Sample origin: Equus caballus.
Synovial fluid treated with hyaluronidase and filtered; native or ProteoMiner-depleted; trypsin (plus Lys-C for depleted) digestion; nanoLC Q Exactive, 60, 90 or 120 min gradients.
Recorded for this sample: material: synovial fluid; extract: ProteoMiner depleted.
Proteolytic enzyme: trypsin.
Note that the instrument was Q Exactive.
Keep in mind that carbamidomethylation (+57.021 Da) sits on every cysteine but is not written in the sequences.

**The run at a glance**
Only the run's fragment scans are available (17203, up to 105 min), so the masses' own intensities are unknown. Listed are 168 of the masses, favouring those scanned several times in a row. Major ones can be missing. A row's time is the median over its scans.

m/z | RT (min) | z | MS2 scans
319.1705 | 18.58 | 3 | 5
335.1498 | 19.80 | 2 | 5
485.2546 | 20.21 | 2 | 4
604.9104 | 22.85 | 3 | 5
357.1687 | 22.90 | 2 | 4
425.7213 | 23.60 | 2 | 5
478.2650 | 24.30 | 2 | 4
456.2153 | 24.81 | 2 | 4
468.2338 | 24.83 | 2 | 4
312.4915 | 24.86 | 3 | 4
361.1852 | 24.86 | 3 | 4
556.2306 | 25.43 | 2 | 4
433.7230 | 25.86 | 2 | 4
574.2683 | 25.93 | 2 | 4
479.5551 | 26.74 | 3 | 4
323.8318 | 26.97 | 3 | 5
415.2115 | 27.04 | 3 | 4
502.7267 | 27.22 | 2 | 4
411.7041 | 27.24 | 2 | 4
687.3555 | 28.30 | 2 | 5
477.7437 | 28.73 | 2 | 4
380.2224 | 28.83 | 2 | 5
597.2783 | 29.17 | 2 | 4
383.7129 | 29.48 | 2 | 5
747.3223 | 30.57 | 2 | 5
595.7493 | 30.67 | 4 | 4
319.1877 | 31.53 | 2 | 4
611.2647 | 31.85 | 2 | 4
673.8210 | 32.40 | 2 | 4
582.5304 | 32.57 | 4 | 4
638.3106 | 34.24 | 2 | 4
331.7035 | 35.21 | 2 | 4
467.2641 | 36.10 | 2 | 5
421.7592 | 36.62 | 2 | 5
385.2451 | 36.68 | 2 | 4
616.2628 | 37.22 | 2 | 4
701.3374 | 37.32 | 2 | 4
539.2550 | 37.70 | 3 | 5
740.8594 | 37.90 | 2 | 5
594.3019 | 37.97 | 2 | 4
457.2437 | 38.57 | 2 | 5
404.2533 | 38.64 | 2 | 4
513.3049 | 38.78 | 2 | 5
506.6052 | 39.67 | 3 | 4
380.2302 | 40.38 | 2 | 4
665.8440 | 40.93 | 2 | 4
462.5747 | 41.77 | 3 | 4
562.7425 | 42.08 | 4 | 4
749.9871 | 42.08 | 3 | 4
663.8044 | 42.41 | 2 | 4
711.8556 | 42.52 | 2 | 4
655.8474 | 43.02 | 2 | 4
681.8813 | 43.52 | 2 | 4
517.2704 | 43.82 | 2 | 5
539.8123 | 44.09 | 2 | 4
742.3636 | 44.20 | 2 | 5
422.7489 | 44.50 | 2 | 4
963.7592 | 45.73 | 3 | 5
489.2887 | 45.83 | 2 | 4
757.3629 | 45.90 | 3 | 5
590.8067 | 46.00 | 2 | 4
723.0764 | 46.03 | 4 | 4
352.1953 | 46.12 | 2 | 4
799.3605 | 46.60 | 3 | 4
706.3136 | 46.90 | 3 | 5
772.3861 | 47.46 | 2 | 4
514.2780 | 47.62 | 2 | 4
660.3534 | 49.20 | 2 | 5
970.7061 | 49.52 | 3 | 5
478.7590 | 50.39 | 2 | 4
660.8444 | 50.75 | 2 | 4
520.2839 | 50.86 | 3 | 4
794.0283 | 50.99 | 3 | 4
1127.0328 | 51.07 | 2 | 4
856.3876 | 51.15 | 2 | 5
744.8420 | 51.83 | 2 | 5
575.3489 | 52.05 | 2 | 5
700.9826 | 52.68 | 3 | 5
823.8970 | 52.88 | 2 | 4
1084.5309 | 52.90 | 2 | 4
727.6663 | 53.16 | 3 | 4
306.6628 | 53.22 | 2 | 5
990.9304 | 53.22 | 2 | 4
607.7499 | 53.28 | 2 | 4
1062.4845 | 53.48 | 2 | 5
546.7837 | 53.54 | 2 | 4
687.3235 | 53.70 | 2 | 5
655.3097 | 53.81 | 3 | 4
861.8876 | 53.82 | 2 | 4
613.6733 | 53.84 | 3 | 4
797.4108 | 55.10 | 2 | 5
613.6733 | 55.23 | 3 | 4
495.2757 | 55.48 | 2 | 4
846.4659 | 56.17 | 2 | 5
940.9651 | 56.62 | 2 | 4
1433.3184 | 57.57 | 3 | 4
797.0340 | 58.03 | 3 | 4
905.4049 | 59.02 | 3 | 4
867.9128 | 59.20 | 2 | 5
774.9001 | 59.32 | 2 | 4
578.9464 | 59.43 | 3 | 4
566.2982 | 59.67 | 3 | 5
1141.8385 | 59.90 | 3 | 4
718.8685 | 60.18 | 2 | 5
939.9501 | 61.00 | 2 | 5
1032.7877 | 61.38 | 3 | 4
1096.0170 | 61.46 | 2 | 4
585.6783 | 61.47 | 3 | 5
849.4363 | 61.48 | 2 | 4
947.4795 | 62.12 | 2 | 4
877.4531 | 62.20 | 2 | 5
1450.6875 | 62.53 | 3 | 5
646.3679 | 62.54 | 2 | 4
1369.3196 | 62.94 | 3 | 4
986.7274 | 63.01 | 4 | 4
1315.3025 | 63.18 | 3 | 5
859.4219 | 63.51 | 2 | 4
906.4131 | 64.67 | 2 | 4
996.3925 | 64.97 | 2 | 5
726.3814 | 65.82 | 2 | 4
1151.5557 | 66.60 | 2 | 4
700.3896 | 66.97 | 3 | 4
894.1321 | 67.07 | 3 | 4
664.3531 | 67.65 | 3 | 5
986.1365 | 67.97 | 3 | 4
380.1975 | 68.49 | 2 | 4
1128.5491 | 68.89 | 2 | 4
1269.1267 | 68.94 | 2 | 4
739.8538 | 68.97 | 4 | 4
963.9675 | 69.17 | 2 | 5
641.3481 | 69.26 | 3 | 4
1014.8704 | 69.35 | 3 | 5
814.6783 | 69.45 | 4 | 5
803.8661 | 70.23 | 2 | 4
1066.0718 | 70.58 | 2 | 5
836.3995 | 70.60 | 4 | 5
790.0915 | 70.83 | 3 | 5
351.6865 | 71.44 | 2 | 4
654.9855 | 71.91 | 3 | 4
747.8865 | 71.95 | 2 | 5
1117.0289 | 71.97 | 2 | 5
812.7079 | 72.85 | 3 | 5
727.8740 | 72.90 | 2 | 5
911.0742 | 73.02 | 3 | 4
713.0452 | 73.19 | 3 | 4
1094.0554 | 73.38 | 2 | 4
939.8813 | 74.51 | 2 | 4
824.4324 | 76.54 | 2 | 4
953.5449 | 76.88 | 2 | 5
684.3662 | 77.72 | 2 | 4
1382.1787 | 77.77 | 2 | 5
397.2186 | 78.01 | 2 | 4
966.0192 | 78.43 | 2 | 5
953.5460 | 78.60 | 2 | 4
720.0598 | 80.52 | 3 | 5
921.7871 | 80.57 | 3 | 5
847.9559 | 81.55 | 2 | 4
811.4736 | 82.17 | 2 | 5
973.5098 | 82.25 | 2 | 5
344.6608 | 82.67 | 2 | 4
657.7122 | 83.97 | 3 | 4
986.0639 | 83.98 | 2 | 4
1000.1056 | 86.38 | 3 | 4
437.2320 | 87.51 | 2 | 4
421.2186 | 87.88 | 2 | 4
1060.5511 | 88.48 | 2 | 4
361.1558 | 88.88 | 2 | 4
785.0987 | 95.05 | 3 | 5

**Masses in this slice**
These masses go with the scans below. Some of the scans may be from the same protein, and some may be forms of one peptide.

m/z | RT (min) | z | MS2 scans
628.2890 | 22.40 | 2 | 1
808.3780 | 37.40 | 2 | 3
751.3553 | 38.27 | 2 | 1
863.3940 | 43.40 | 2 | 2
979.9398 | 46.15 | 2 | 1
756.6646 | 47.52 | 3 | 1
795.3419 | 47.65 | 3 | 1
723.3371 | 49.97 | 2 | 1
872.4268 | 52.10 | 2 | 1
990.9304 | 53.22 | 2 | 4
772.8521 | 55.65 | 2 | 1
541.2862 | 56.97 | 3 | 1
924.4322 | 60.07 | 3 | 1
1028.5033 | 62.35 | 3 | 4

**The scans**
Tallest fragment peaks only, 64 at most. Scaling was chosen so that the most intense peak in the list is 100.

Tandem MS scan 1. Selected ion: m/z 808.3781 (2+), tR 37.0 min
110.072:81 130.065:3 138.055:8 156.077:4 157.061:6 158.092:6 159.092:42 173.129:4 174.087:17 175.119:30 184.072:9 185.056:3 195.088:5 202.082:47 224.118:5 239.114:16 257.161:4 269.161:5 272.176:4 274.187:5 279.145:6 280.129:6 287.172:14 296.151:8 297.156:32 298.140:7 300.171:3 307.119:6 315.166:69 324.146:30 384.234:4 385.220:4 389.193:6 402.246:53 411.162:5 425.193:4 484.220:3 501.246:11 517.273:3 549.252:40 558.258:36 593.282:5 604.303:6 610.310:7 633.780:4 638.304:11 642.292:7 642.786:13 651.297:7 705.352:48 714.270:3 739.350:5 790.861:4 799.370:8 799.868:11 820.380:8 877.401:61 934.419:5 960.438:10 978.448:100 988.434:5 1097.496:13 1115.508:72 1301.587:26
Annotation: 175.119 = y1, 274.187 = y2, 402.246 = y3, 517.273 = y4, 604.303 = y5, 705.352 = y6, 820.380 = y7, 877.401 = y8, 978.448 = y9, 1115.508 = y10, 558.258 = y10++, 1301.587 = y11, 651.297 = y11++, 202.082 = b2, 315.166 = b3, 501.246 = b4, 638.304 = b5, 739.350 = b6, 158.092 = y1-NH3, 257.161 = y2-NH3, 384.234 = y3-H2O, 385.220 = y3-NH3, 960.438 = y9-H2O, 1097.496 = y10-H2O, 549.252 = y10-H2O++, 642.292 = y11-H2O++, 642.786 = y11-NH3++, 184.072 = b2-H2O, 185.056 = b2-NH3, 297.156 = b3-H2O, 298.140 = b3-NH3, 484.220 = b4-NH3, 174.087 = a2, 287.172 = a3, 610.310 = a5, 799.370 = precursor-H2O++, 799.868 = precursor-NH3++, 239.114 = internal HT, 272.176 = internal LW-CO, 296.151 = internal WH-CO, 300.171 = internal LW, 324.146 = internal WH, 411.162 = internal HTGD, 425.193 = internal WHT, 110.072 = H immonium, 159.092 = W immonium
First choice: NSLWHTGDTSDQVR (99%)
From: Thrombospondin-4 (THBS4, F7E0P3)

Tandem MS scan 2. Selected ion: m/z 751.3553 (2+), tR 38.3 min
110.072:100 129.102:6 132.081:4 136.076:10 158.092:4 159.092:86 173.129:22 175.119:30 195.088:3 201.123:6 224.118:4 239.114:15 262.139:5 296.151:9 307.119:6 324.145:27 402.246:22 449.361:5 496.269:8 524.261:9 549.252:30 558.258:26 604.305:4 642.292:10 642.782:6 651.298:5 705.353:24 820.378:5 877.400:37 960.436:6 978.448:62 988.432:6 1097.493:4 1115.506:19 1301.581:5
Compared with scan 1, the neutral mass is about 114.05 Da lighter. Shared peaks include scan 1's y6, y7, y8, y9, y10, y10++, y11 and y11++. Shifted by that mass: scan 1's b3 to 201.123 (b2 here), b5 to 524.261 (b4 here).
Annotation: 175.119 = y1, 402.246 = y3, 604.305 = y5, 705.353 = y6, 820.378 = y7, 877.400 = y8, 978.448 = y9, 1115.506 = y10, 558.258 = y10++, 1301.581 = y11, 651.298 = y11++, 201.123 = b2, 524.261 = b4, 158.092 = y1-NH3, 960.436 = y9-H2O, 1097.493 = y10-H2O, 549.252 = y10-H2O++, 642.292 = y11-H2O++, 642.782 = y11-NH3++, 173.129 = a2, 496.269 = a4, 239.114 = internal HT, 296.151 = internal WH-CO, 324.145 = internal WH, 110.072 = H immonium, 159.092 = W immonium
First choice: SLWHTGDTSDQVR (99%)
From: Thrombospondin-4 (THBS4, F7E0P3)

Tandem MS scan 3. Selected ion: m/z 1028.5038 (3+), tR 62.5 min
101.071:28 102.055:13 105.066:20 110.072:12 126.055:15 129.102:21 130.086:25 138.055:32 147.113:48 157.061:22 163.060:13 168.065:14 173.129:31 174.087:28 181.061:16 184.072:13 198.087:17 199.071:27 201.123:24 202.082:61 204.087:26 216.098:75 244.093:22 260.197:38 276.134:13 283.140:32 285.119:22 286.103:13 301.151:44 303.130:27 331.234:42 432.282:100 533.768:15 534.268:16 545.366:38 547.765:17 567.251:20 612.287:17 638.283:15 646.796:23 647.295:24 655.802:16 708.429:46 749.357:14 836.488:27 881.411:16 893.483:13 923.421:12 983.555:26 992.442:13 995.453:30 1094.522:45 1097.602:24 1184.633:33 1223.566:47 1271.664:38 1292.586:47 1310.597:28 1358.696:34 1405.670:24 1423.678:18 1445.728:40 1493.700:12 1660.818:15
Annotation: 147.113 = y1, 260.197 = y2, 331.234 = y3, 432.282 = y4, 545.366 = y5, 708.429 = y6, 836.488 = y7, 983.555 = y8, 1097.602 = y9, 1184.633 = y10, 1271.664 = y11, 1358.696 = y12, 1445.728 = y13, 1660.818 = y15, 202.082 = b2, 301.151 = b3, 881.411 = b8, 995.453 = b9, 1094.522 = b10, 547.765 = b10++, 1223.566 = b11, 612.287 = b11++, 1310.597 = b12, 655.802 = b12++, 1423.678 = b13, 129.102 = y1-H2O, 130.086 = y1-NH3, 184.072 = b2-H2O, 283.140 = b3-H2O, 1292.586 = b12-H2O, 646.796 = b12-H2O++, 647.295 = b12-NH3++, 1405.670 = b13-H2O, 1493.700 = b14-NH3, 174.087 = a2, 173.129 = internal LS-CO, 198.087 = internal SQ-H2O, 201.123 = internal LS, 216.098 = internal SQ, 244.093 = internal NE, 276.134 = internal FQ, 285.119 = internal SQS-H2O, 303.130 = internal SQS, 101.071 = Q immonium, 102.055 = E immonium, 110.072 = H immonium
First choice: NSVNELSHNVESISQSSSSNFQYITALK (99%)
From: Fibrinogen beta chain (FGB, F6PH38)

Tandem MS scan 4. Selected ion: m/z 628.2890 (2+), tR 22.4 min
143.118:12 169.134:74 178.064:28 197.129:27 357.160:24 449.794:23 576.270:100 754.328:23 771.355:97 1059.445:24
Annotation: 771.355 = y6, 1059.445 = y8, 197.129 = b2, 357.160 = b3, 754.328 = y6-NH3, 169.134 = a2
First choice: PVCQPPCQNR (85%)
From: Latent-transforming growth factor beta-binding protein 2 (LTBP2, A0A3Q2GXC3)

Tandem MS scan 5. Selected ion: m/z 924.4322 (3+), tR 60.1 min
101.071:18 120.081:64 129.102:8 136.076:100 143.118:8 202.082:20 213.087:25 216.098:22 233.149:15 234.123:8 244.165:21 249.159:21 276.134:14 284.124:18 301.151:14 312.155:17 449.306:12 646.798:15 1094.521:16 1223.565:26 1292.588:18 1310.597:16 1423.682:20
Relative to scan 3, this peptide measures about 312.21 Da lighter. Recurring here: that scan's b2, b3, b10, b11, b12 and b13. Shifted by that mass: that scan's y5 to 233.149 (y2 here).
Annotation: 233.149 = y2, 202.082 = b2, 301.151 = b3, 1094.521 = b10, 1223.565 = b11, 1310.597 = b12, 1423.682 = b13, 284.124 = b3-NH3, 1292.588 = b12-H2O, 646.798 = b12-H2O++, 216.098 = internal SQ, 276.134 = internal FQ, 101.071 = Q immonium, 120.081 = F immonium, 136.076 = Y immonium
First choice: NSVNELSHNVESISQSSSSNFQYIT (90%)
From: Fibrinogen beta chain (FGB, F6PH38)

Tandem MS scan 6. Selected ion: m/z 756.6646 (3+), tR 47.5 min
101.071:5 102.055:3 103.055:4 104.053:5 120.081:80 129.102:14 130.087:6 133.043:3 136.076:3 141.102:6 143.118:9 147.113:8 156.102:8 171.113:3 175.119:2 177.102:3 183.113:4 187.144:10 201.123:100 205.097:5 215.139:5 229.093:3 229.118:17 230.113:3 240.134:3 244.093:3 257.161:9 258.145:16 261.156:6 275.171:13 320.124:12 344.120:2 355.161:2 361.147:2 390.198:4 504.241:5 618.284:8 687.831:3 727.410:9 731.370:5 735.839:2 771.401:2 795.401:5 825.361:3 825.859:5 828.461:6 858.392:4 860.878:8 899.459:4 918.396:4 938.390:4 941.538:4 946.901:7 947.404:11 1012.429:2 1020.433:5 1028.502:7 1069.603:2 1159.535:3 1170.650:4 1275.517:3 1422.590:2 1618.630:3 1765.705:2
Annotation: 147.113 = y1, 275.171 = y2, 390.198 = y3, 504.241 = y4, 618.284 = y5, 731.370 = y6, 687.831 = y11++, 825.361 = y13++, 860.878 = y14++, 918.396 = y15++, 946.901 = y16++, 1020.433 = y17++, 229.118 = b2, 825.859 = b14++, 129.102 = y1-H2O, 130.087 = y1-NH3, 257.161 = y2-H2O, 258.145 = y2-NH3, 938.390 = y16-NH3++, 201.123 = a2, 177.102 = internal FG-CO, 205.097 = internal FG, 229.093 = internal NN, 244.093 = internal DQ, 320.124 = internal FGD, 344.120 = internal NND, 101.071 = Q immonium, 120.081 = F immonium, 133.043 = C(cam) immonium, 947.404 = y16++ 13C
First choice: DIFGDACDNCRNVLNNDQK (99%)
From: Thrombospondin-4 (THBS4, F7E0P3)

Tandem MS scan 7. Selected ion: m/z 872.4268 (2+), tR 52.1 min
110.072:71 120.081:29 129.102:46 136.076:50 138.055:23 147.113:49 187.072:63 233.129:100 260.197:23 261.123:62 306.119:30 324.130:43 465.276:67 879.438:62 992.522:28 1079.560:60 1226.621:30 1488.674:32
Annotation: 147.113 = y1, 879.438 = y8, 992.522 = y9, 1079.560 = y10, 1226.621 = y11, 187.072 = b2, 129.102 = y1-H2O, 233.129 = internal PY-CO, 261.123 = internal PY, 120.081 = F immonium, 136.076 = Y immonium
First choice: GEAPYFSLTSTEQSVK (90%)
From: Nidogen 2 (NID2, F6VYL1)

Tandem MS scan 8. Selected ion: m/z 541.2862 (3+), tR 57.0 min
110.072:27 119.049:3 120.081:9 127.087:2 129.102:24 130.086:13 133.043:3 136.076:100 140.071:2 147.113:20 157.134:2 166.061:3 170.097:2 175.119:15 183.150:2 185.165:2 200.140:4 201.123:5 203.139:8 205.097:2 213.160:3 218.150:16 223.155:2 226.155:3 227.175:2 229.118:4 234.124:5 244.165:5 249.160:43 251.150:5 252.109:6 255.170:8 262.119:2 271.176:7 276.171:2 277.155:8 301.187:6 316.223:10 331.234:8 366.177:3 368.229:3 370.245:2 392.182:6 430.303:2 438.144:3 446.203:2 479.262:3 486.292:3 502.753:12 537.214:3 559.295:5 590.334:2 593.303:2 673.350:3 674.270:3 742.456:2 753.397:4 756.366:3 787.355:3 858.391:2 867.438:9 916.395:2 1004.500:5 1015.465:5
Annotation: 147.113 = y1, 218.150 = y2, 331.234 = y3, 430.303 = y4, 590.334 = y5, 753.397 = y6, 867.438 = y7, 1004.500 = y8, 502.753 = y8++, 559.295 = y9++, 673.350 = y11++, 277.155 = b2, 129.102 = y1-H2O, 130.086 = y1-NH3, 200.140 = y2-H2O, 201.123 = y2-NH3, 249.160 = a2, 185.165 = internal VL-CO, 213.160 = internal VL, 223.155 = internal IH-CO, 229.118 = internal LD, 251.150 = internal IH, 252.109 = internal HN, 366.177 = internal DIH, 392.182 = internal YLD, 438.144 = internal NYC, 479.262 = internal LDIH, 537.214 = internal NYCV, 110.072 = H immonium, 133.043 = C(cam) immonium, 136.076 = Y immonium
First choice: LYLDIHNYCVLAK (98%)
From: Cytokine like 1 (CYTL1, F6WCB7)

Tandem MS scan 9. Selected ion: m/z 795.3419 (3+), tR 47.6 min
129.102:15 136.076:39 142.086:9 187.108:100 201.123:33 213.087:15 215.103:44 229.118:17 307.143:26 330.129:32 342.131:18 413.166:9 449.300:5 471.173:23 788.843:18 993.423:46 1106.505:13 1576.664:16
Annotation: 307.143 = y2, 993.423 = y8, 1106.505 = y9, 1576.664 = y13, 788.843 = y13++, 215.103 = b2, 330.129 = b3, 129.102 = y1-H2O, 187.108 = a2, 201.123 = internal DI-CO, 213.087 = internal PD, 229.118 = internal DI, 342.131 = internal PDE, 471.173 = internal PDEE, 136.076 = Y immonium
First choice: DVDIDSYPDEELPCSARN[+0.9840]CK (90%)
From: Thrombospondin-4 (THBS4, F7E0P3)

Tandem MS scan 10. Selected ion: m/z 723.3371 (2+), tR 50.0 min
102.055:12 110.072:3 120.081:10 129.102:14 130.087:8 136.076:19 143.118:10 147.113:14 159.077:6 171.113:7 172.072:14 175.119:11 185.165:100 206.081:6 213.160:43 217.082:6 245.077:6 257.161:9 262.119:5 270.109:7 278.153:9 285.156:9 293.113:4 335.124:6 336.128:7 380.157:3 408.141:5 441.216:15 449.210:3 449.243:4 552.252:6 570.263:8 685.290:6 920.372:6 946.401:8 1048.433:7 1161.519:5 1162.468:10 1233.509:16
Annotation: 147.113 = y1, 278.153 = y2, 441.216 = y3, 570.263 = y4, 685.290 = y5, 946.401 = y7, 1162.468 = y9, 1233.509 = y10, 213.160 = b2, 129.102 = y1-H2O, 130.087 = y1-NH3, 552.252 = y4-H2O, 185.165 = a2, 143.118 = internal VA-CO, 159.077 = internal AS, 171.113 = internal VA, 217.082 = internal SE, 245.077 = internal DE, 262.119 = internal NF, 293.113 = internal EY, 408.141 = internal DEY, 102.055 = E immonium, 120.081 = F immonium, 136.076 = Y immonium
First choice: LVASENFDEYMK (99%)
From: Fatty acid binding protein 4 (FABP4, A0A3Q2L425)

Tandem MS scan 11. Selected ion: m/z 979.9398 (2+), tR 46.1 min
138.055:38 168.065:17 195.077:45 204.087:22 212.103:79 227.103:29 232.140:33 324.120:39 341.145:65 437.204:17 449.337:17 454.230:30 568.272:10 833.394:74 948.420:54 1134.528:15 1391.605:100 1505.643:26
Annotation: 232.140 = y2, 833.394 = y7, 948.420 = y8, 1134.528 = y10, 1391.605 = y12, 1505.643 = y13, 212.103 = b2, 341.145 = b3, 454.230 = b4, 568.272 = b5, 195.077 = b2-NH3, 324.120 = b3-NH3, 437.204 = b4-NH3, 227.103 = internal PE
First choice: NPELNPCSVN[+0.9840]AQCIEGR (98%)
From: Thrombospondin-4 (THBS4, F7E0P3)

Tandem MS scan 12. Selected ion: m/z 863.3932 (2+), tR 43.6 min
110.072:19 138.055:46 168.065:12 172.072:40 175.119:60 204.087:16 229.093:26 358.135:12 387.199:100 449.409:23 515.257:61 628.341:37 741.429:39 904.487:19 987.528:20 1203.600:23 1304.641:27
Annotation: 175.119 = y1, 387.199 = y3, 515.257 = y4, 628.341 = y5, 741.429 = y6, 904.487 = y7, 172.072 = b2, 229.093 = b3, 358.135 = b4, 987.528 = y8-CH4SO, 1203.600 = y10-CH4SO, 1304.641 = y11-CH4SO
First choice: NGGETSEM[+15.9949]YLIQPDR (99%)
From: Fibrinogen beta chain (FGB, F6PH38)

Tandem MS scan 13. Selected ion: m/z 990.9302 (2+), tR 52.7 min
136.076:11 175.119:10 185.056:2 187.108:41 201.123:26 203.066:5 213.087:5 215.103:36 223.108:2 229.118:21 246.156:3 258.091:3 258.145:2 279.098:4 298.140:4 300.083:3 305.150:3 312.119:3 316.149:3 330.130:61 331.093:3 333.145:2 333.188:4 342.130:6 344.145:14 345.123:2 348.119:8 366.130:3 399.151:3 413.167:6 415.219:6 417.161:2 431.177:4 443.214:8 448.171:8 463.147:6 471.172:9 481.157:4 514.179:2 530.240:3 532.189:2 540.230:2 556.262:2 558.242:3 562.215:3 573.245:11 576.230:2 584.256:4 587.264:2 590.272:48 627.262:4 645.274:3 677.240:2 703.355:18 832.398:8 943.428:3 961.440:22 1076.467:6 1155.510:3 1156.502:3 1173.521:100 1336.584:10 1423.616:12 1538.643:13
Compared with scan 9, the neutral mass is about 403.16 Da lighter. Shared peaks include that scan's b2 and b3. Moved by the same mass, divided by the ion's charge: scan 9's y8 to 590.272 (y5 here), y9 to 703.355 (y6 here), y13 to 1173.521 (y10 here), y13++ to 587.264 (y10++ here).
Annotation: 175.119 = y1, 246.156 = y2, 333.188 = y3, 590.272 = y5, 703.355 = y6, 832.398 = y7, 961.440 = y8, 1076.467 = y9, 1173.521 = y10, 587.264 = y10++, 1336.584 = y11, 1423.616 = y12, 1538.643 = y13, 215.103 = b2, 330.130 = b3, 443.214 = b4, 558.242 = b5, 645.274 = b6, 573.245 = y5-NH3, 943.428 = y8-H2O, 1155.510 = y10-H2O, 1156.502 = y10-NH3, 312.119 = b3-H2O, 540.230 = b5-H2O, 627.262 = b6-H2O, 187.108 = a2, 415.219 = a4, 185.056 = internal DS-H2O, 201.123 = internal DI-CO, 203.066 = internal DS, 213.087 = internal PD, 229.118 = internal DI, 258.091 = internal PC, 298.140 = internal IDS-H2O, 316.149 = internal IDS, 342.130 = internal PDE, 344.145 = internal DID, 345.123 = internal PCS, 348.119 = internal DSY-H2O, 366.130 = internal DSY, 431.177 = internal DIDS, 471.172 = internal PDEE, 584.256 = internal PDEEL, 136.076 = Y immonium
First choice: DVDIDSYPDEELPCSAR (99%)
From: Thrombospondin-4 (THBS4, F7E0P3)

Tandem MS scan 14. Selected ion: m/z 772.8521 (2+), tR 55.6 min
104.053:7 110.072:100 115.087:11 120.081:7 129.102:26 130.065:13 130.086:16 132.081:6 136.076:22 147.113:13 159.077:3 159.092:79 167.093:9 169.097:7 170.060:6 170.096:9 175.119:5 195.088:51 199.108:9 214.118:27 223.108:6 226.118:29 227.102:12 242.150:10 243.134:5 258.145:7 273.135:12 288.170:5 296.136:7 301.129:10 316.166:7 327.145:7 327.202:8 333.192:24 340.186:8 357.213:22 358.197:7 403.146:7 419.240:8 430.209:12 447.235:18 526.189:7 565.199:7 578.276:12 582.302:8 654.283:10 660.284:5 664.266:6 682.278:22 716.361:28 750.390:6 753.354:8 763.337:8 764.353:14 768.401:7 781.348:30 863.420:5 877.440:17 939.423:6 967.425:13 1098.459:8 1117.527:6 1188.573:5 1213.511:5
Annotation: 147.113 = y1, 333.192 = y2, 447.235 = y3, 578.276 = y4, 764.353 = y5, 863.420 = y6, 195.088 = b2, 296.136 = b3, 526.189 = b5, 682.278 = b7, 781.348 = b8, 967.425 = b9, 1098.459 = b10, 129.102 = y1-H2O, 130.086 = y1-NH3, 316.166 = y2-NH3, 430.209 = y3-NH3, 565.199 = b6-H2O, 664.266 = b7-H2O, 763.337 = b8-H2O, 167.093 = a2, 654.283 = a7, 753.354 = a8, 159.077 = internal GT, 273.135 = internal NW-CO, 301.129 = internal NW, 104.053 = M immonium, 110.072 = H immonium, 159.092 = W immonium
First choice: HGTDDGVVWMNWK (99%)
From: Fibrinogen beta chain (FGB, F6PH38)

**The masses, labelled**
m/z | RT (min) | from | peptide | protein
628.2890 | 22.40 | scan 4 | PVCQPPCQNR | LTBP2
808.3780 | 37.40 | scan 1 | NSLWHTGDTSDQVR | THBS4
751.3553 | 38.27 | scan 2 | SLWHTGDTSDQVR | THBS4
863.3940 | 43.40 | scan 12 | NGGETSEM[+15.9949]YLIQPDR | FGB
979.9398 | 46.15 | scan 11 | NPELNPCSVN[+0.9840]AQCIEGR | THBS4
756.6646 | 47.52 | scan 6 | DIFGDACDNCRNVLNNDQK | THBS4
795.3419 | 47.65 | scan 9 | DVDIDSYPDEELPCSARN[+0.9840]CK | THBS4
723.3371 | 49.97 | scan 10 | LVASENFDEYMK | FABP4
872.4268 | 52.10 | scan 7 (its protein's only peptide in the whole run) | GEAPYFSLTSTEQSVK | NID2 (rests on one peptide)
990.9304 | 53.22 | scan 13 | DVDIDSYPDEELPCSAR | THBS4
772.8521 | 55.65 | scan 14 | HGTDDGVVWMNWK | FGB
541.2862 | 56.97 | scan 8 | LYLDIHNYCVLAK | CYTL1
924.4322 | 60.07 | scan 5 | NSVNELSHNVESISQSSSSNFQYIT | FGB
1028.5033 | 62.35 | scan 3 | NSVNELSHNVESISQSSSSNFQYITALK | FGB

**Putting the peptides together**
- Scans 1, 2, 6, 9, 11 and 13: 6 peptides of Thrombospondin-4 (THBS4, F7E0P3). These scans cover residues 426-442, 464-483, 537-555 and 851-864 of its 961 residues.
- Scans 3, 5, 12 and 14: 4 peptides of Fibrinogen beta chain (FGB, F6PH38). These scans cover residues 129-156, 251-265 and 463-475 of its 495 residues.